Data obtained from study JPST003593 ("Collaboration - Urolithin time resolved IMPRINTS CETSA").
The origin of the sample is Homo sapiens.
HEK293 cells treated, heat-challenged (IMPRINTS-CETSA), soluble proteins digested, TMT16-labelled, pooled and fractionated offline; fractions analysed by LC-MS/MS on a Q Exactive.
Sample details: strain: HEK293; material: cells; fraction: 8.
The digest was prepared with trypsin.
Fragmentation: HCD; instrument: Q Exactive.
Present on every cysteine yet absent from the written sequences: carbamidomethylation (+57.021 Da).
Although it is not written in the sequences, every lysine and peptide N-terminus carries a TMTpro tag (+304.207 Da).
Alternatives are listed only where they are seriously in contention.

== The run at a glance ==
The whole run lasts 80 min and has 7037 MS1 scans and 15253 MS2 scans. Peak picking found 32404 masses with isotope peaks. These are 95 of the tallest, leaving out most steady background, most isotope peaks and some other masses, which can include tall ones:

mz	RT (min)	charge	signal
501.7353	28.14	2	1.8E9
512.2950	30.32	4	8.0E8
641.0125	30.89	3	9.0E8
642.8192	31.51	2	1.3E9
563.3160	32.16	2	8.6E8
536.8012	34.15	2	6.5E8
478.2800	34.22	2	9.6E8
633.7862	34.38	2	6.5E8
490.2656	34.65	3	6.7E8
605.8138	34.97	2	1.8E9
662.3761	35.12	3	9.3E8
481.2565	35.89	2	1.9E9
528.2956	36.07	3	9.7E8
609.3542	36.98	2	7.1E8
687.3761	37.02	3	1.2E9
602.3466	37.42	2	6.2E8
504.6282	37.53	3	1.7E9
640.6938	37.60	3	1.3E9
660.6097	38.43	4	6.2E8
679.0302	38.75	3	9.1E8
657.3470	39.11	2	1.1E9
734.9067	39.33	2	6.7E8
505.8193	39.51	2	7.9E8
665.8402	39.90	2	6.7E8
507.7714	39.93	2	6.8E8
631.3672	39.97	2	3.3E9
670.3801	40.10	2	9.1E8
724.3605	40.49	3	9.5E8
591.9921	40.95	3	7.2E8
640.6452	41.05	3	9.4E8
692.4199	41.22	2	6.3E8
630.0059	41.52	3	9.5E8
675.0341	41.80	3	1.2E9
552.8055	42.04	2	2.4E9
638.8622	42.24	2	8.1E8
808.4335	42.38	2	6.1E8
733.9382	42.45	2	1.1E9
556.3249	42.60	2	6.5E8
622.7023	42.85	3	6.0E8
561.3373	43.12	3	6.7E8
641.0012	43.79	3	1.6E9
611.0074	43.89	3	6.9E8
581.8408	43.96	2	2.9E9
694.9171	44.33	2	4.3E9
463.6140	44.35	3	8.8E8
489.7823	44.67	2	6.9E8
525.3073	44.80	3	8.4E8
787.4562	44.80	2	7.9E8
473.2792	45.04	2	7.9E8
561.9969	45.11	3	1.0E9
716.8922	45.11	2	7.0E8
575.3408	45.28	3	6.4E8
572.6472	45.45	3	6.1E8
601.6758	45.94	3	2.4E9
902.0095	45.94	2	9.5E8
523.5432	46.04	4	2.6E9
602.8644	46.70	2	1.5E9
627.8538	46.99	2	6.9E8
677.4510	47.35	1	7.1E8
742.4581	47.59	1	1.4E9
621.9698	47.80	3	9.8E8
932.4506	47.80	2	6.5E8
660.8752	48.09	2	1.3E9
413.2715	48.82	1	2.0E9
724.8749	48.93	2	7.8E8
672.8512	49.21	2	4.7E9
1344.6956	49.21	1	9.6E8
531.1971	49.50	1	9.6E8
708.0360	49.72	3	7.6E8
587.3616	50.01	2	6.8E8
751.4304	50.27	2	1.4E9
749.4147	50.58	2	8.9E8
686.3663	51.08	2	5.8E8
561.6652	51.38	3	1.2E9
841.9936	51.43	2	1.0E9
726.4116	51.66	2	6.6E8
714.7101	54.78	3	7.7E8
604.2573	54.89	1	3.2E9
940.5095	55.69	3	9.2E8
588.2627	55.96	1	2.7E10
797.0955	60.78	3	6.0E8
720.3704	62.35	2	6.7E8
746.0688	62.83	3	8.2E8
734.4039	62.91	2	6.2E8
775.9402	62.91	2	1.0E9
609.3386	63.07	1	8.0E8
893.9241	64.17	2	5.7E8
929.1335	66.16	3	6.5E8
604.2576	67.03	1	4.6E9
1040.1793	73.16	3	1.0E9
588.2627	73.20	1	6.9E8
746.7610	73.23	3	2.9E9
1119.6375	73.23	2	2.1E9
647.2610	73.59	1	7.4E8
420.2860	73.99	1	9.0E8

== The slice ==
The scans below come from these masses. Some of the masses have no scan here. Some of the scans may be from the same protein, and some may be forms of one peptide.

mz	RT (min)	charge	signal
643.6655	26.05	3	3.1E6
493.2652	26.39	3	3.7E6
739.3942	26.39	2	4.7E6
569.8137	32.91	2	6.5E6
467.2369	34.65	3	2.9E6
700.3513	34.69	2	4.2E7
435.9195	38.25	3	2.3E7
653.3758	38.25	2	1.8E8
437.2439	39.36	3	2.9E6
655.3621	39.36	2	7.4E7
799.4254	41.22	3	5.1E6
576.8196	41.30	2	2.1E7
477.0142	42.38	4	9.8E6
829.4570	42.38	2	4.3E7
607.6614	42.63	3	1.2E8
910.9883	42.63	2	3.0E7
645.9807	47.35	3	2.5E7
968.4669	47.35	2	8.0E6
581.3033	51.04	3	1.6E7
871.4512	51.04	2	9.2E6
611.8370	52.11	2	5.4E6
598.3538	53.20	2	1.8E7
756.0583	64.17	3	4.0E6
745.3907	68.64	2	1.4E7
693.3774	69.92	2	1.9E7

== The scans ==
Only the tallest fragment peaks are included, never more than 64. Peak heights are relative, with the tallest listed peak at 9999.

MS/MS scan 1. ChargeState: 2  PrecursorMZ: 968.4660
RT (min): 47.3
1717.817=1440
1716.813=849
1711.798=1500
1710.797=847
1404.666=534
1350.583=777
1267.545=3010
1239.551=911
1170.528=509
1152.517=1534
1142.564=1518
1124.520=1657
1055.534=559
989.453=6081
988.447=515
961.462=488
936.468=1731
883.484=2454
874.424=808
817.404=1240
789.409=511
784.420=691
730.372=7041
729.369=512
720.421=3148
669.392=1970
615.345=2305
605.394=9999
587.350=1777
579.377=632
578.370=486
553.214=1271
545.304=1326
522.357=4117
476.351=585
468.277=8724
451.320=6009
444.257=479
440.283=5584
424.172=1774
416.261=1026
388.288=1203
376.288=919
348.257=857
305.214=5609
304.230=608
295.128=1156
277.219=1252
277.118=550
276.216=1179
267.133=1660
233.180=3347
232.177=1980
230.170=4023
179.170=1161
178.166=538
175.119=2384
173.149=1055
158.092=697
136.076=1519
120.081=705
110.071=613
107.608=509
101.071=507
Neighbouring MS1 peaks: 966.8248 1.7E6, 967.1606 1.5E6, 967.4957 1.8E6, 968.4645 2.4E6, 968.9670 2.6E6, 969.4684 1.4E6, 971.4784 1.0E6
Interpreted peaks: immonium F 120.081, immonium Y 136.076, intact tag 305.214, a1 440.283, y1 451.320, b1 468.277, y2 522.357, a2 587.350, y3-CH4SO 605.394, b2 615.345, y3 669.392, y4-CH4SO 720.421, b3 730.372, y4 784.420, a4 789.409, b4 817.404, b5 874.424, y5-CH4SO 883.484, precursor-CH4SO 2+ 936.468, a6 961.462, b6 989.453, y7-CH4SO 1055.534, a7 1124.520, y8-CH4SO 1142.564, b7 1152.517, a8 1239.551, b8 1267.545, b9-CH4SO 1350.583, y10-CH4SO 1404.666
Likeliest peptide: YFDSGDYN[Deamidated]M[Oxidation]AK (0.99)

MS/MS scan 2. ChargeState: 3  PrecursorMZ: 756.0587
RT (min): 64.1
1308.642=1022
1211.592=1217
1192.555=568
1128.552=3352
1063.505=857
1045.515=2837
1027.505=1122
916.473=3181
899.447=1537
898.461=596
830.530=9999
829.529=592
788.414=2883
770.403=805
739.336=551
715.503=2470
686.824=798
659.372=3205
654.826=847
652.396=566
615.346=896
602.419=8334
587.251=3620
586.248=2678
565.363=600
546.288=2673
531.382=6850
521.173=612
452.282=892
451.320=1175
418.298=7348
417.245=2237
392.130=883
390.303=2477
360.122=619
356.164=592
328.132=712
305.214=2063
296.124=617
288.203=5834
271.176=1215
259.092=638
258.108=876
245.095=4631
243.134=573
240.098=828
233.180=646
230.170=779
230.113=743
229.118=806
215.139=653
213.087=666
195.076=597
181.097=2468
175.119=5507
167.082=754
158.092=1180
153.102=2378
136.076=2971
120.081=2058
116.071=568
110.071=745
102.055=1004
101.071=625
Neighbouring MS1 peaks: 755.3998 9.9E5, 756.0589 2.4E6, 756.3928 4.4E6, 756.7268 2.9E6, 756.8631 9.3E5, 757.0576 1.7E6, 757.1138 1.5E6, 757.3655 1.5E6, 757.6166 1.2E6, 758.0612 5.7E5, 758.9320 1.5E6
Interpreted peaks: immonium Q 101.071, immonium E 102.055, y1-NH3 158.092, y1 175.119, internal DP 213.087, internal EI-CO 215.139, internal LD 229.118, internal EQ-CO 230.113, internal EQ-H2O 240.098, internal EI 243.134, internal PM[Oxidation] 245.095, internal EQ 258.108, internal EE 259.092, y2-NH3 271.176, y2 288.203, intact tag 305.214, internal DPM[Oxidation] 360.122, a1 390.303, internal PM[Oxidation]M[Oxidation] 392.130, y3 417.245, b1 418.298, internal PM[Oxidation]M[Oxidation]E 521.173, b2 531.382, y4 546.288, b3 602.419, y5 659.372, b4 715.503, y6-H2O 770.403, y6 788.414, b5 830.530, y7-H2O 898.461, y7-NH3 899.447, y7 916.473, y8-H2O 1027.505, y8 1045.515, y9-CH4SO 1128.552, y9 1192.555
Likeliest peptide: LLALDPM[Oxidation]M[Oxidation]EQEIEEIR (0.99)

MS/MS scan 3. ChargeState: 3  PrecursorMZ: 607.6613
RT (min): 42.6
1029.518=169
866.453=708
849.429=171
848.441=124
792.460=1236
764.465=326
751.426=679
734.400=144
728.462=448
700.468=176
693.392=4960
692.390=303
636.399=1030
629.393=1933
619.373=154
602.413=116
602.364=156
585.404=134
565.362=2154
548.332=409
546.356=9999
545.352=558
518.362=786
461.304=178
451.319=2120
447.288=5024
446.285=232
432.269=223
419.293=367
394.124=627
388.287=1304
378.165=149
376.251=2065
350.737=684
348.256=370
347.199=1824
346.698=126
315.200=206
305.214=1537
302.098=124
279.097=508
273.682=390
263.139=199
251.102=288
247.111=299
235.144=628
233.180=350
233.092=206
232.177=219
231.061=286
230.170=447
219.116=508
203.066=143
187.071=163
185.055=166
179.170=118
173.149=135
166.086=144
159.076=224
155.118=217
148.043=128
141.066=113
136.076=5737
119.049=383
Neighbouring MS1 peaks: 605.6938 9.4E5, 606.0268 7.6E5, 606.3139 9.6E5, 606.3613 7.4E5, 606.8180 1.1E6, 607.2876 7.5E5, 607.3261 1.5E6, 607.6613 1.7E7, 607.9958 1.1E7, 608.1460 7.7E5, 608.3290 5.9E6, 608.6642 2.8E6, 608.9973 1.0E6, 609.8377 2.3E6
Interpreted peaks: immonium Y 136.076, internal DA-CO 159.076, internal DA 187.071, internal DD-CO 203.066, internal VM[Oxidation]-CO 219.116, internal DD 231.061, internal VY-CO 235.144, internal VM[Oxidation] 247.111, internal YD-CO 251.102, internal VY 263.139, internal YD 279.097, internal DDA 302.098, intact tag 305.214, a1 348.256, b1 376.251, internal VYD 378.165, internal YDD 394.124, a2 419.293, b2 447.288, y1 451.319, a3 518.362, b3 546.356, y2-NH3 548.332, y2 565.362, y3-NH3 619.373, b4-CH4SO 629.393, y3 636.399, b4 693.392, b5-CH4SO 728.462, y4-NH3 734.400, y4 751.426, a5 764.465, b5 792.460, y5-H2O 848.441, y5-NH3 849.429, y5 866.453, y6 1029.518
Likeliest peptide: AAVM[Oxidation]VYDDANK (0.99)

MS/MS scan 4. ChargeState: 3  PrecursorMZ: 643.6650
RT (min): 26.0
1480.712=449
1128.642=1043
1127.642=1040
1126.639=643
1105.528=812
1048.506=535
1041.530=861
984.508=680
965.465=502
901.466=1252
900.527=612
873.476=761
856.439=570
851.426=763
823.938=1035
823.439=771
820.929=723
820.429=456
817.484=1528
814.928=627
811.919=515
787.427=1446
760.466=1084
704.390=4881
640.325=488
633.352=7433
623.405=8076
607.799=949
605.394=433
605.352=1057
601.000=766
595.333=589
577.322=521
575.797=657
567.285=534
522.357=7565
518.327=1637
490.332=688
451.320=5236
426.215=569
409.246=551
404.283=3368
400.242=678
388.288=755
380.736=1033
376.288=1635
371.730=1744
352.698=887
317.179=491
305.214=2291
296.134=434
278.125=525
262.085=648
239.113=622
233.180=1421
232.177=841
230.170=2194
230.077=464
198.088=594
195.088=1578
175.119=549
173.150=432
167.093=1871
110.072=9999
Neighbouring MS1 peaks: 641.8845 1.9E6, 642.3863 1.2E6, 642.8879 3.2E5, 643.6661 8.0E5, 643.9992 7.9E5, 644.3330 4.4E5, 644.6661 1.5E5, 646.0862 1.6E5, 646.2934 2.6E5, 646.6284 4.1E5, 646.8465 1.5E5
Interpreted peaks: immonium H 110.072, internal GH-CO 167.093, internal GH 195.088, internal ND 230.077, internal HT 239.113, internal M[Oxidation]N 262.085, internal GHT-H2O 278.125, internal GHT 296.134, intact tag 305.214, y4-H2O 2+ 371.730, a1 376.288, y4 2+ 380.736, y5-H2O 2+ 400.242, b1 404.283, y5 2+ 409.246, y1 451.320, a2 490.332, b2 518.327, y2 522.357, y3-H2O 605.394, y3 623.405, b3 633.352, b4 704.390, y4 760.466, b5-CH4SO 787.427, y5 817.484, b5 851.426, y6-CH4SO 900.527, b6-CH4SO 901.466, b6 965.465, b7-CH4SO 1048.506, b8-CH4SO 1105.528
Likeliest peptide: VNDAM[Oxidation]NM[Oxidation]GHTAK (0.99)

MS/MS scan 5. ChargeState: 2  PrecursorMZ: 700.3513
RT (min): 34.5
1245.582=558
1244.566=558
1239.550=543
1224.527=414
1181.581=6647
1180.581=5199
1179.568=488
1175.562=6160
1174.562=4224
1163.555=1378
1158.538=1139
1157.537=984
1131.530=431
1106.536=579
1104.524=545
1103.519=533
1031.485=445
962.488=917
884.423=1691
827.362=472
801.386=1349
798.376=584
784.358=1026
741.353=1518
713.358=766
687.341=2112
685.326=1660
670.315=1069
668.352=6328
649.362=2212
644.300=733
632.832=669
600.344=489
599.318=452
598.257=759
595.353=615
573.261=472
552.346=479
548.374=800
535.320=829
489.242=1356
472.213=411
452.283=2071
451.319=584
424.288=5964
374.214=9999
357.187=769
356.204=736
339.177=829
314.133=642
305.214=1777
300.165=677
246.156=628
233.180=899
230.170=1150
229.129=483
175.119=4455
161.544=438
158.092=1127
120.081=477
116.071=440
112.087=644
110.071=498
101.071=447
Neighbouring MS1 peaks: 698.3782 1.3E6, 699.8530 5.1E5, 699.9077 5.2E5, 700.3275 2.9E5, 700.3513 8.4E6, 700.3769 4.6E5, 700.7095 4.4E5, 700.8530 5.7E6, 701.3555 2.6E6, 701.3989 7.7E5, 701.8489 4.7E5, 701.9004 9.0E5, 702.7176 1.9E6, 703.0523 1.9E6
Interpreted peaks: immonium Q 101.071, immonium R-NH3 112.087, immonium F 120.081, y1-NH3 158.092, y1 175.119, y2-NH3 229.129, y2 246.156, intact tag 305.214, internal PTD 314.133, y3-H2O 356.204, y3-NH3 357.187, y3 374.214, a1 424.288, b1 452.283, y4-NH3 472.213, y4 489.242, b2-CH4SO 535.320, y5-NH3 573.261, b2 599.318, b3-CH4SO 649.362, precursor-CH4SO 2+ 668.352, y6-NH3 670.315, y6 687.341, b3 713.358, y7-NH3 784.358, y7 801.386, y8-CH4SO 884.423, b6-CH4SO 962.488
Likeliest peptide: FM[Oxidation]NPTDQAR (0.99)

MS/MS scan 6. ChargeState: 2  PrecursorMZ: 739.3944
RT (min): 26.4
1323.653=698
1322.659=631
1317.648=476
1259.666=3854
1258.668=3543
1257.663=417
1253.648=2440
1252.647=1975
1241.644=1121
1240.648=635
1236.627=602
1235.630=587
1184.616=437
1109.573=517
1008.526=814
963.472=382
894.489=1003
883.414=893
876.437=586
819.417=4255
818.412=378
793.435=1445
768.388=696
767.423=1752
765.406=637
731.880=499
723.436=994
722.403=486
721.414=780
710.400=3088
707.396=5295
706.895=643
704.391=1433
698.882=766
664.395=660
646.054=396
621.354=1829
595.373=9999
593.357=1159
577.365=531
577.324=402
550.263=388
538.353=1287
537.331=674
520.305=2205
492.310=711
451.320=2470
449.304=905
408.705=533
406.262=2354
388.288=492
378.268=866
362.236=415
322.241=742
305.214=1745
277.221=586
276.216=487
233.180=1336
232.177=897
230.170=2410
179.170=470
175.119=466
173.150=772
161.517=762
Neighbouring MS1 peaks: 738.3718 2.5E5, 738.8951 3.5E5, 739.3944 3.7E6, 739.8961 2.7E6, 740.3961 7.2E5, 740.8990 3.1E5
Interpreted peaks: intact tag 305.214, a1 378.268, b1 406.262, y1 451.320, a2 492.310, b2 520.305, y2 538.353, y3-H2O 577.365, a3 593.357, y3 595.373, b3 621.354, b4-CH4SO 704.391, precursor-CH4SO 2+ 707.396, y4 710.400, b4 768.388, y5-CH4SO 793.435, b5-CH4SO 819.417, b6-CH4SO 876.437, b5 883.414, y6-CH4SO 894.489, b7-CH4SO 963.472, y7-CH4SO 1008.526
Likeliest peptide: TNTM[Oxidation]N[Deamidated]GSK (0.99)

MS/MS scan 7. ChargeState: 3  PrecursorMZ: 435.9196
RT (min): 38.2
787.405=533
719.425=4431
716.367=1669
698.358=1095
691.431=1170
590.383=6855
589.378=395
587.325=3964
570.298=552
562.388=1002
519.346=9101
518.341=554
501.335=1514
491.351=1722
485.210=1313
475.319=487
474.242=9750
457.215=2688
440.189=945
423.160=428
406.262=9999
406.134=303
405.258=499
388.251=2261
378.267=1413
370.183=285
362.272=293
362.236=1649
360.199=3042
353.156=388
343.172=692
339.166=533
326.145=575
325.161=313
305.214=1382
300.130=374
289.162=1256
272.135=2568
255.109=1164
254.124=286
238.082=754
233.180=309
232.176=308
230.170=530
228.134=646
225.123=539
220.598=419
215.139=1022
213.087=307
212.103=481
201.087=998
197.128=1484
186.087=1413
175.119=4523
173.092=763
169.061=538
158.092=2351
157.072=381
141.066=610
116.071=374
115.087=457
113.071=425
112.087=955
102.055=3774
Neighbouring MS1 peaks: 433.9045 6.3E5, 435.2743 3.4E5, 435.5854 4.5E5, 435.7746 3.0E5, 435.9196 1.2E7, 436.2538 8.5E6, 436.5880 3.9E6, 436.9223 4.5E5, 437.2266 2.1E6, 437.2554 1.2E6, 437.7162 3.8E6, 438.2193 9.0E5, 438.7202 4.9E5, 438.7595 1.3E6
Interpreted peaks: immonium E 102.055, immonium R-NH3 112.087, y1-NH3 158.092, internal AE-CO 173.092, y1 175.119, internal NA 186.087, internal AE 201.087, internal IN 228.134, y2-NH3 272.135, y2 289.162, internal NAN 300.130, intact tag 305.214, y3-NH3 343.172, y3 360.199, a1 378.267, b1 406.262, y4-NH3 457.215, y4 474.242, a2 491.351, b2-H2O 501.335, b2 519.346, a3 562.388, y5-NH3 570.298, y5 587.325, b3 590.383, a4 691.431, y6-H2O 698.358, y6 716.367, b4 719.425, y7 787.405
Likeliest peptide: TLAEINANR (0.99)

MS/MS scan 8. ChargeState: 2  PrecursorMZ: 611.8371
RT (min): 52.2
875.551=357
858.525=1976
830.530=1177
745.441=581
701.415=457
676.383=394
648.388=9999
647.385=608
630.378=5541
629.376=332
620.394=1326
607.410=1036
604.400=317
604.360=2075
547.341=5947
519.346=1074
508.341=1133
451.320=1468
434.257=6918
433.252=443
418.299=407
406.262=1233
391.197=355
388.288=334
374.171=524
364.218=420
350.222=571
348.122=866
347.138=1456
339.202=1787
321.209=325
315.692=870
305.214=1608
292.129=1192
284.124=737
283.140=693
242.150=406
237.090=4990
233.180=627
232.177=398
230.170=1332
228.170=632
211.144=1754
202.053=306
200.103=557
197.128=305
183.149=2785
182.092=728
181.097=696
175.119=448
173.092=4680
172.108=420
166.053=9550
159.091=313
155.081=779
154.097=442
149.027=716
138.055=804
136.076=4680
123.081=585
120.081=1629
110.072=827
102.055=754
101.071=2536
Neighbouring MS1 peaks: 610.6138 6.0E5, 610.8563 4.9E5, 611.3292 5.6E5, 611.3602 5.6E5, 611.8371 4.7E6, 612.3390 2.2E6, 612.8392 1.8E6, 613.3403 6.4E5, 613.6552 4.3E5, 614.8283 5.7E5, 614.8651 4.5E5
Interpreted peaks: immonium Q 101.071, immonium E 102.055, y1 166.053, internal QA-CO 172.108, y2-CH4SO 173.092, internal PL-CO 183.149, internal QA 200.103, internal PL 211.144, y2 237.090, internal LQ 242.150, intact tag 305.214, internal PLQ 339.202, y3-H2O 347.138, y3-NH3 348.122, a1 406.262, b1 434.257, a2 519.346, b2 547.341, a3 620.394, b3-H2O 630.378, b3 648.388, b4 745.441, a5 830.530, b5 858.525
Likeliest peptide: ELTPLQAM[Oxidation] (0.99)

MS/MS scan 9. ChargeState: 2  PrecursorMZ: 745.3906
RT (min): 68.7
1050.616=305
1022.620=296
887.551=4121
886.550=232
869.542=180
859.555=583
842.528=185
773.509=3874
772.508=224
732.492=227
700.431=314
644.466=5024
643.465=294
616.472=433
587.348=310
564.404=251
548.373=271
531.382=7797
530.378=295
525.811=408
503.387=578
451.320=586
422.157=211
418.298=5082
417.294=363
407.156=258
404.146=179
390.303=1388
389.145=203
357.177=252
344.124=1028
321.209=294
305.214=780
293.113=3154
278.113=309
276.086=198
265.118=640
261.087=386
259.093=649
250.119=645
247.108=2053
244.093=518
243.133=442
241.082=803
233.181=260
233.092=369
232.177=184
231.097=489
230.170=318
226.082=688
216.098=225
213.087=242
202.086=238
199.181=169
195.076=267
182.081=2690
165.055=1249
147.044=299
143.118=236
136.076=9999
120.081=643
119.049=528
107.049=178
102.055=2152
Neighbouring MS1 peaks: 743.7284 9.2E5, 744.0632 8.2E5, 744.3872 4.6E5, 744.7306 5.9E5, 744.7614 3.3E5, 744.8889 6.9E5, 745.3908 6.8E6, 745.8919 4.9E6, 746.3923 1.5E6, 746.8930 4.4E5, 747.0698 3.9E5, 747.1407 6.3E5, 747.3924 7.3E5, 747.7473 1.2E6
Interpreted peaks: immonium E 102.055, immonium Y 136.076, y1 182.081, internal EN-CO 216.098, internal EN-H2O 226.082, internal EE-CO 231.097, internal EE-H2O 241.082, internal LE 243.133, internal EN 244.093, internal NY-CO 250.119, internal EE 259.093, internal NY 278.113, y2-H2O 293.113, intact tag 305.214, internal LEN 357.177, internal ENY-H2O 389.145, a1 390.303, internal ENY 407.156, b1 418.298, y3-H2O 422.157, a2 503.387, b2 531.382, a3 616.472, b3 644.466, b4 773.509, a5 859.555, b5-H2O 869.542, b5 887.551, a6 1022.620, b6 1050.616
Likeliest peptide: LLLENYEEY (0.99)

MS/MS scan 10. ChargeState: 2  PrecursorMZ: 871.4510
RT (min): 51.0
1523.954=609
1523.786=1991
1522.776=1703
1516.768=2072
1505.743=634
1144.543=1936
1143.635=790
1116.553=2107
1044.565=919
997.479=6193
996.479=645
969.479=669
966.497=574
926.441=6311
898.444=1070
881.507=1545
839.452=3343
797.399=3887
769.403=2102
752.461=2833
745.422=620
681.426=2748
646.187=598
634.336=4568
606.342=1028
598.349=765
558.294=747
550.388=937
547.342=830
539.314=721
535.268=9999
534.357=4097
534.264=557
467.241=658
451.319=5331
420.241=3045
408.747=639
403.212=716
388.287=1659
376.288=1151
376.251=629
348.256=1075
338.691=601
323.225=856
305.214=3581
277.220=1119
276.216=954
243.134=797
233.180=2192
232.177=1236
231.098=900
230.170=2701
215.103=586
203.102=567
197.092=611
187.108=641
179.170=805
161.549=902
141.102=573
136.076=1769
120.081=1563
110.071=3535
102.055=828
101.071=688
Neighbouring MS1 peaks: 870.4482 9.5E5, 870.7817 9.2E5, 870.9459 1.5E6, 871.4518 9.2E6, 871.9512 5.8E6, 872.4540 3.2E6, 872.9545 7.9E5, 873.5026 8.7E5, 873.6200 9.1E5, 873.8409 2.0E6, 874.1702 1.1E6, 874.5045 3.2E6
Interpreted peaks: immonium E 102.055, immonium F 120.081, immonium Y 136.076, internal DV-CO 187.108, internal DV 215.103, intact tag 305.214, b1 420.241, y1 451.319, y2-CH4SO 534.357, b2 535.268, y2 598.349, a3 606.342, b3 634.336, y3-CH4SO 681.426, y3 745.422, y4-CH4SO 752.461, a4 769.403, b4 797.399, precursor-CH4SO 2+ 839.452, y5-CH4SO 881.507, a5 898.444, b5 926.441, a6 969.479, b6 997.479, y6-CH4SO 1044.565, a7 1116.553, y7-CH4SO 1143.635, b7 1144.543
Likeliest peptide: DDVYEAFM[Oxidation]K (0.99)

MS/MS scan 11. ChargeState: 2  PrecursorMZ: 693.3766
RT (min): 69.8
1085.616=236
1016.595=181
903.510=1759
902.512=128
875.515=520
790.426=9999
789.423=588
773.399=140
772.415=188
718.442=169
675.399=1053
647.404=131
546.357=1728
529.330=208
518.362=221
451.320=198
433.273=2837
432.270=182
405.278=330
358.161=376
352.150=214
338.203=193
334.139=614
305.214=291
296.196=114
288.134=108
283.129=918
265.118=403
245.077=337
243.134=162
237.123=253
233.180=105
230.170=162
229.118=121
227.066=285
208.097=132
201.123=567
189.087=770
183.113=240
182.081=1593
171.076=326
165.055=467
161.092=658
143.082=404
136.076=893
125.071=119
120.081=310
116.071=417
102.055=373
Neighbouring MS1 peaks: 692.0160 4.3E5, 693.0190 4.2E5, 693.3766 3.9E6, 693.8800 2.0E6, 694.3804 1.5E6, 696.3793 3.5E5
Interpreted peaks: immonium E 102.055, immonium Y 136.076, internal ST-CO 161.092, internal ST-H2O 171.076, y1 182.081, internal LS-H2O 183.113, internal ST 189.087, internal LS 201.123, internal ED-H2O 227.066, internal DI 229.118, internal LE 243.134, internal ED 245.077, y2-H2O 265.118, y2 283.129, intact tag 305.214, y3-H2O 352.150, internal LED 358.161, a1 405.278, b1 433.273, a2 518.362, b2-NH3 529.330, b2 546.357, a3 647.404, b3 675.399, b4-H2O 772.415, b4-NH3 773.399, b4 790.426, a5 875.515, b5 903.510, b6 1016.595, b7-H2O 1085.616
Likeliest peptide: QLEDILSTY (0.99)

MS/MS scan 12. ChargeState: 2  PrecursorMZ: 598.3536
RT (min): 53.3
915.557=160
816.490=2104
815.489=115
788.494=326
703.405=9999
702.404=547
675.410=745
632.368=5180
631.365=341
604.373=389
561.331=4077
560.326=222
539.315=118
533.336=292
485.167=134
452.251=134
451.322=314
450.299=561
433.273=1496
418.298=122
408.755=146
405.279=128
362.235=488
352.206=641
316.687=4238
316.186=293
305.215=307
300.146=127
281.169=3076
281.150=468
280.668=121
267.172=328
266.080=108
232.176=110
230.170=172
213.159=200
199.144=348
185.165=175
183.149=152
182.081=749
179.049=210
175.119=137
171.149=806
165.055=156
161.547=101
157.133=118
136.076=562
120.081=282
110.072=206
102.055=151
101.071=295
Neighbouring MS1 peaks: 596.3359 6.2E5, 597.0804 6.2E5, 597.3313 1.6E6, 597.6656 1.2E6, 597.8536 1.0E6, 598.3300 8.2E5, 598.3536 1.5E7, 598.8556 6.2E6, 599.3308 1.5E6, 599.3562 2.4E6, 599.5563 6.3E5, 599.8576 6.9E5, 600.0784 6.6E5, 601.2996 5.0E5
Interpreted peaks: immonium Q 101.071, immonium Y 136.076, internal VV-CO 171.149, y1 182.081, internal IV-CO 185.165, internal VV 199.144, internal IV 213.159, y2 281.150, intact tag 305.215, b1 362.235, a2 405.279, b2 433.273, a3 533.336, b3 561.331, a4 604.373, b4 632.368, a5 675.410, b5 703.405, a6 788.494, b6 816.490, b7 915.557
Likeliest peptide: GAQAAIVVY (0.99)

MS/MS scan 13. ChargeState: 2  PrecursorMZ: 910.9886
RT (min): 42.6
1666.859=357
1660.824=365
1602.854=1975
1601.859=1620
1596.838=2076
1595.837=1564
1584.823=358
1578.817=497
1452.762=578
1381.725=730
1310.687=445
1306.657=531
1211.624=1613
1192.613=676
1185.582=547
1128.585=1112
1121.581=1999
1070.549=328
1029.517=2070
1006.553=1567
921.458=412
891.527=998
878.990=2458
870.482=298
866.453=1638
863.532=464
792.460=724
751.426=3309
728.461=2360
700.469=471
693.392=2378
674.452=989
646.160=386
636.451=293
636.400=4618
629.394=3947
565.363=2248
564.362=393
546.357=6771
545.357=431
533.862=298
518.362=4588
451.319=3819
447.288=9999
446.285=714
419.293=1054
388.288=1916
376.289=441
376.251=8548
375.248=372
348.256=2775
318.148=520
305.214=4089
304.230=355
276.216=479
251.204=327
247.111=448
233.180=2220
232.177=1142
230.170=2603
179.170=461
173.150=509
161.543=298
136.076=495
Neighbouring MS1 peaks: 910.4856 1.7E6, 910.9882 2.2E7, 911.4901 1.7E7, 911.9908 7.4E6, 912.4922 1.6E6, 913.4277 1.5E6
Same neutral mass as scan 3, in a different charge state and at about the same time. Shared peaks include that scan's b4, b5, y1, y2, y3, y4, y5 and y6.
Interpreted peaks: immonium Y 136.076, internal VM[Oxidation] 247.111, intact tag 305.214, internal AVM[Oxidation] 318.148, a1 348.256, b1 376.251, a2 419.293, b2 447.288, y1 451.319, a3 518.362, b3 546.357, y2 565.363, b4-CH4SO 629.394, y3 636.400, b4 693.392, b5-CH4SO 728.461, y4 751.426, b5 792.460, y5 866.453, precursor-CH4SO 2+ 878.990, b6-CH4SO 891.527, b7-CH4SO 1006.553, y6 1029.517, b7 1070.549, b8-CH4SO 1121.581, y7 1128.585, b8 1185.582, b9-CH4SO 1192.613, y8-CH4SO 1211.624, b10-CH4SO 1306.657, y9-CH4SO 1310.687, y10-CH4SO 1381.725
Likeliest peptide: AAVM[Oxidation]VYDDANK (0.99)

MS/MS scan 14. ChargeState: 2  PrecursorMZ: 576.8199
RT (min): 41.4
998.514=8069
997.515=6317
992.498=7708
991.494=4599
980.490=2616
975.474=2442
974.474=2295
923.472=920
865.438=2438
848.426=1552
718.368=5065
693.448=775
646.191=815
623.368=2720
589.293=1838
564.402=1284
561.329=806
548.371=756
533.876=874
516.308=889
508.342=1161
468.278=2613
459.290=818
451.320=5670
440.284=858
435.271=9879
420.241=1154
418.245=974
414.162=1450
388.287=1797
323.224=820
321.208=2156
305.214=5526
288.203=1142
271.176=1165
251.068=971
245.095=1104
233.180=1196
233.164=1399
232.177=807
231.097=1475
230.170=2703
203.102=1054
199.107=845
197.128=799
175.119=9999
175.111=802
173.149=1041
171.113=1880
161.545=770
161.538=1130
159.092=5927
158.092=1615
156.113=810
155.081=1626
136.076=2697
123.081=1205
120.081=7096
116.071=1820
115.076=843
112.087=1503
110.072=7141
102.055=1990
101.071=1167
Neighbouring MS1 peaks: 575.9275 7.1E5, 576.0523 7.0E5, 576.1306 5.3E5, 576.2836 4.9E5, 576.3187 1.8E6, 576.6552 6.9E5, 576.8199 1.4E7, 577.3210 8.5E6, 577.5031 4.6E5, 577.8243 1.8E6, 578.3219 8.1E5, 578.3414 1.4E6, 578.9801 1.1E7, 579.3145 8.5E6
Interpreted peaks: immonium R-NH3 112.087, immonium F 120.081, y1-NH3 158.092, y1 175.119, y2-NH3 271.176, y2 288.203, intact tag 305.214, y3-NH3 418.245, y3 435.271, b2 459.290, b3 516.308, b5 718.368, b6 865.438
Likeliest peptide: PGGSDFLR (0.98)

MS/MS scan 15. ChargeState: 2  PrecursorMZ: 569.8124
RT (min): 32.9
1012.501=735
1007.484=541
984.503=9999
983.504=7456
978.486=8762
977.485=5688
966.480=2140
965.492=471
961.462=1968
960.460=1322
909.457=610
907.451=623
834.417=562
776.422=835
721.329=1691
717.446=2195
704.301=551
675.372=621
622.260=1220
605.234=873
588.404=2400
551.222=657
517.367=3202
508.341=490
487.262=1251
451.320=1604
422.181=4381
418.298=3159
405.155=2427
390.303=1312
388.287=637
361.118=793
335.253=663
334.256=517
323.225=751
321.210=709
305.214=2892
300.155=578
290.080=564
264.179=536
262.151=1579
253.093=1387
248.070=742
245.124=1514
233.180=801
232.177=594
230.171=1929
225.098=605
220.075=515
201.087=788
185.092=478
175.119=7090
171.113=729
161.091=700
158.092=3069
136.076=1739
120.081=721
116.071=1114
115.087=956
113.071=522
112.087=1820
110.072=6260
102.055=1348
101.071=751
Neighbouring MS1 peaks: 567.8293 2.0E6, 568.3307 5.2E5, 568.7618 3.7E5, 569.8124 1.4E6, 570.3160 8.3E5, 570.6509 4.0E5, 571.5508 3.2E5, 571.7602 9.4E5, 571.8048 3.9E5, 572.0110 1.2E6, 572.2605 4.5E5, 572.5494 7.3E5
Interpreted peaks: immonium E 102.055, immonium R-NH3 112.087, y1-NH3 158.092, y1 175.119, y2-NH3 245.124, y2 262.151, internal VAE 300.155, intact tag 305.214, internal AEC 361.118, a1 390.303, y3-NH3 405.155, b1 418.298, y3 422.181, b2 517.367, y4 551.222, b3 588.404, y5-NH3 605.234, y5 622.260, y6-NH3 704.301, b4 717.446, y6 721.329
Likeliest peptide: LVAECSR (0.99)

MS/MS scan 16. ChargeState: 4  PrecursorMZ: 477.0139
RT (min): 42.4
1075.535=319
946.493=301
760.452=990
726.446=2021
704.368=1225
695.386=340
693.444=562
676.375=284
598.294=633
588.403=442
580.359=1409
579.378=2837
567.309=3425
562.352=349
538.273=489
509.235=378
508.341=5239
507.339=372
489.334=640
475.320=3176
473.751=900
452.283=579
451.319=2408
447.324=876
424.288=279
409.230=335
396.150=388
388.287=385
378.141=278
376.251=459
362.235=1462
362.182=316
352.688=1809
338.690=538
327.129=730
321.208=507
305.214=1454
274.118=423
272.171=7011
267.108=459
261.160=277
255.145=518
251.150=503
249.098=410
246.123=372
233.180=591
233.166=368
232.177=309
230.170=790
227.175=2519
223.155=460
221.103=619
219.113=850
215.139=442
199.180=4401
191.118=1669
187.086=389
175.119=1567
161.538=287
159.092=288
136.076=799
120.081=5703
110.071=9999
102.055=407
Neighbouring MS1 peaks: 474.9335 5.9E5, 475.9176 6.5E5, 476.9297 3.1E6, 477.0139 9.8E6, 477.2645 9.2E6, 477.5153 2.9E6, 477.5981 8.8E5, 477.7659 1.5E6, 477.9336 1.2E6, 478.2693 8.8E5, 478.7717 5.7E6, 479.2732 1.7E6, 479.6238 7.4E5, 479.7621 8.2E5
Interpreted peaks: immonium E 102.055, immonium H 110.071, immonium F 120.081, intact tag 305.214, b3 2+ 352.688, internal EEH-H2O 378.141, internal EEH 396.150, b4 2+ 409.230, a1 424.288, y1 451.319, b1 452.283, b5 2+ 473.751, internal HLEE 509.235, b6 2+ 538.273, y2-H2O 562.352, b2 567.309, y2 580.359, a3 676.375, y3 693.444, b3 704.368, b5 946.493, b6 1075.535
Likeliest peptide: FDHLEEHLEK (0.99)

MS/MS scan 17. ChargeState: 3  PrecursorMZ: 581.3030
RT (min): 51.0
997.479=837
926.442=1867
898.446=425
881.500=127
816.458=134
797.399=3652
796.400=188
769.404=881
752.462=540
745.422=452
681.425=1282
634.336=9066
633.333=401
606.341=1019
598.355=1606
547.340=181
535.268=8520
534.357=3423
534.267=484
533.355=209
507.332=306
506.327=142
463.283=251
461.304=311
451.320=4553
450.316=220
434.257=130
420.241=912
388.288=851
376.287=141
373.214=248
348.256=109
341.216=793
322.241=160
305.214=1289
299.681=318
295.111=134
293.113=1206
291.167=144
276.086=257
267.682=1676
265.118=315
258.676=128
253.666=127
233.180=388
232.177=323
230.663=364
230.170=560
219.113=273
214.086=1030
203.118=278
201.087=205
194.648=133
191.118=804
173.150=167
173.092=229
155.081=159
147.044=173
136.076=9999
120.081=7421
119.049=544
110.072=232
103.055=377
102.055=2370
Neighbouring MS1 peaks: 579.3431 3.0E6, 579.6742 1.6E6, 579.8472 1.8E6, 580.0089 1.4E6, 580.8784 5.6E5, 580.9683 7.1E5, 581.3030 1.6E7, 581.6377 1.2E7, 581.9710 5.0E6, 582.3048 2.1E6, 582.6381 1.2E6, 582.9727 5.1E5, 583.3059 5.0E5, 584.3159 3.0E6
The same neutral mass as scan 10, in a different charge state and at about the same time. Shared peaks include scan 10's b2, b3, b4, b5, b6, y1, y2 and y3.
Interpreted peaks: immonium E 102.055, immonium F 120.081, immonium Y 136.076, internal EA-CO 173.092, internal AF-CO 191.118, internal EA 201.087, internal AF 219.113, internal YE-CO 265.118, y2-CH4SO 2+ 267.682, y2-NH3 2+ 291.167, internal YE 293.113, internal FM[Oxidation] 295.111, y2 2+ 299.681, intact tag 305.214, y3-CH4SO 2+ 341.216, y3 2+ 373.214, b1 420.241, y1 451.320, y2-CH4SO 534.357, b2 535.268, y2 598.355, a3 606.341, b3 634.336, y3-CH4SO 681.425, y3 745.422, y4-CH4SO 752.462, a4 769.404, b4 797.399, y4 816.458, y5-CH4SO 881.500, a5 898.446, b5 926.442, b6 997.479
Likeliest peptide: DDVYEAFM[Oxidation]K (0.99)

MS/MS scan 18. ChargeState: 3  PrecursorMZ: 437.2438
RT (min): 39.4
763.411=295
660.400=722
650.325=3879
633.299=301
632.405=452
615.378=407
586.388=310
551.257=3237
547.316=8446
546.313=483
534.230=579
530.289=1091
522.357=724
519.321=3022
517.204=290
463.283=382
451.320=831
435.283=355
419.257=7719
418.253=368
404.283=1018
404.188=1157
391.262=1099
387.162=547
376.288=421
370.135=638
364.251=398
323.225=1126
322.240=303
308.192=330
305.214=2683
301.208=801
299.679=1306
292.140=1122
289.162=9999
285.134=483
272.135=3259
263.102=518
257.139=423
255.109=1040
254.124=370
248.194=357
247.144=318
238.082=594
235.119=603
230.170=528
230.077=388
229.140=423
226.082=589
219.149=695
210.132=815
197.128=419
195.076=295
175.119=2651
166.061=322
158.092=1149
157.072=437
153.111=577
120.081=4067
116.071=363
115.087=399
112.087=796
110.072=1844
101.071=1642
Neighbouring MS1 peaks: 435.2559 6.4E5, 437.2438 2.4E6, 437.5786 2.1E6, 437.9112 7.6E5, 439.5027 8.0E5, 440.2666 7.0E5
Interpreted peaks: immonium Q 101.071, immonium R-NH3 112.087, immonium F 120.081, y1-NH3 158.092, y1 175.119, internal VF-CO 219.149, internal DN 230.077, internal VF 247.144, internal FD 263.102, y2-NH3 272.135, y2 289.162, intact tag 305.214, y3-NH3 387.162, a1 391.262, y3 404.188, b1 419.257, a2 519.321, b2-NH3 530.289, y4-NH3 534.230, b2 547.316, y4 551.257, a3 632.405, y5-NH3 633.299, y5 650.325, b3 660.400, y6 763.411
Likeliest peptide: NQIVFDNR (0.99)

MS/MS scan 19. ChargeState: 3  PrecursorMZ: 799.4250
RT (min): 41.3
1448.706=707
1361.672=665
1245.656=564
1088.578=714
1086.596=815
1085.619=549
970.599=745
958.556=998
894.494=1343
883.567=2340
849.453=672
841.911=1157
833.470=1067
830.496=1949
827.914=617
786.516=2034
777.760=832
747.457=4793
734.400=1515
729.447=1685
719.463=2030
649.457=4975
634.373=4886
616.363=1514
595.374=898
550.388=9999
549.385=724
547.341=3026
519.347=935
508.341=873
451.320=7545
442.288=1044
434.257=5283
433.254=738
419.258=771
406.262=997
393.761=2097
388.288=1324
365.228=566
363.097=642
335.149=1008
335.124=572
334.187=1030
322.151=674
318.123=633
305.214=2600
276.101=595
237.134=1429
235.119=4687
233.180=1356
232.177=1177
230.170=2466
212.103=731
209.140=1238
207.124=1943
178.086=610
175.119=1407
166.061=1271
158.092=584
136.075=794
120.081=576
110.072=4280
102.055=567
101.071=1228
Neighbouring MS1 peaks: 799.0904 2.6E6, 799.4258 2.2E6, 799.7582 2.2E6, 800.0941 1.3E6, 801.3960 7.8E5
Interpreted peaks: immonium Q 101.071, immonium E 102.055, immonium H 110.072, internal PH-CO 207.124, internal HV-CO 209.140, internal PH 235.119, internal HV 237.134, internal M[Oxidation]Q 276.101, intact tag 305.214, internal SPH 322.151, internal PHV 334.187, internal CDS 363.097, y4 2+ 393.761, a1 406.262, internal PHVV 433.254, b1 434.257, y5 2+ 442.288, y1 451.320, a2 519.347, b2 547.341, y2 550.388, b3-H2O 616.363, b3 634.373, y3 649.457, a4 719.463, b4-H2O 729.447, b4 747.457, precursor-CH4SO 3+ 777.760, y4 786.516, b5-CH4SO 830.496, y5 883.567, b5 894.494, b6-CH4SO 958.556, y6 970.599, y7 1085.619, y8 1245.656, b9-CH4SO 1361.672, b10-CH4SO 1448.706
Likeliest peptide: EISIM[Oxidation]QQCDSPHVVK picked at isotope +1 (0.99)

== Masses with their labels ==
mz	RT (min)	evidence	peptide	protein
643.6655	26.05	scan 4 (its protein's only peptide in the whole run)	VNDAM[Oxidation]NM[Oxidation]GHTAK	COQ9 (rests on one peptide)
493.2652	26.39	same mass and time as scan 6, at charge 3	TNTM[Oxidation]N[Deamidated]GSK	ENAH
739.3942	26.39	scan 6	TNTM[Oxidation]N[Deamidated]GSK	ENAH
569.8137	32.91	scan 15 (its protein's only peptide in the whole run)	LVAECSR	QTRT1 (rests on one peptide)
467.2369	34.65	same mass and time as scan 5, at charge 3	FM[Oxidation]NPTDQAR	WBP11
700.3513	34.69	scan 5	FM[Oxidation]NPTDQAR	WBP11
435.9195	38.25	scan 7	TLAEINANR	DYNC1I2
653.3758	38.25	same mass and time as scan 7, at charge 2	TLAEINANR	DYNC1I2
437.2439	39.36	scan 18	NQIVFDNR	ENAH
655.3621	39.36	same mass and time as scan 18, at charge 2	NQIVFDNR	ENAH
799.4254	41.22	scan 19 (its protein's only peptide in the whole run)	EISIM[Oxidation]QQCDSPHVVK picked at isotope +1	STK4 (rests on one peptide)
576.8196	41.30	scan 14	PGGSDFLR	ARPP19
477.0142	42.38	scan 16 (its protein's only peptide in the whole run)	FDHLEEHLEK	MED10 (rests on one peptide)
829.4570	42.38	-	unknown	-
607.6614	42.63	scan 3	AAVM[Oxidation]VYDDANK	ENAH
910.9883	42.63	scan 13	AAVM[Oxidation]VYDDANK	ENAH
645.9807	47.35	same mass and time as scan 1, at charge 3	YFDSGDYN[Deamidated]M[Oxidation]AK	ARPP19 (or a close relative)
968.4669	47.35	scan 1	YFDSGDYN[Deamidated]M[Oxidation]AK	ARPP19 (or a close relative)
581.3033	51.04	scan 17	DDVYEAFM[Oxidation]K	WBP11
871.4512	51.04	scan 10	DDVYEAFM[Oxidation]K	WBP11
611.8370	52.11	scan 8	ELTPLQAM[Oxidation]	WBP11
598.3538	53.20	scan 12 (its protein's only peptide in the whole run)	GAQAAIVVY	RAB5B (or a close relative) (rests on one peptide)
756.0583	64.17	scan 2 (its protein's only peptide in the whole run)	LLALDPM[Oxidation]M[Oxidation]EQEIEEIR	STK4 (rests on one peptide)
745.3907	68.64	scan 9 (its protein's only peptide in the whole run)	LLLENYEEY	UBE2S (rests on one peptide)
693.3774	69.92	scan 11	QLEDILSTY	TXLNA

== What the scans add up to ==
- Scans 1 and 14: 2 peptides of cAMP-regulated phosphoprotein 19 (ARPP19, P56211). These scans cover residues 43-50 and 59-69 of its 112 residues. 1 of the peptides could also come from a close relative.
- Scans 2 and 19: 2 peptides of Serine/threonine-protein kinase 4 (STK4, Q13043). These scans cover residues 73-87 and 448-463 of its 487 residues.
- Scans 3, 6, 13 and 18: 3 peptides of Protein enabled homolog (ENAH, Q8N8S7). These scans cover residues 11-21, 500-507 and 520-527 of its 591 residues.
- Scans 5, 8, 10 and 17: 3 peptides of WW domain-binding protein 11 (WBP11, Q9Y2W2). These scans cover residues 14-22, 326-333 and 627-635 of its 641 residues.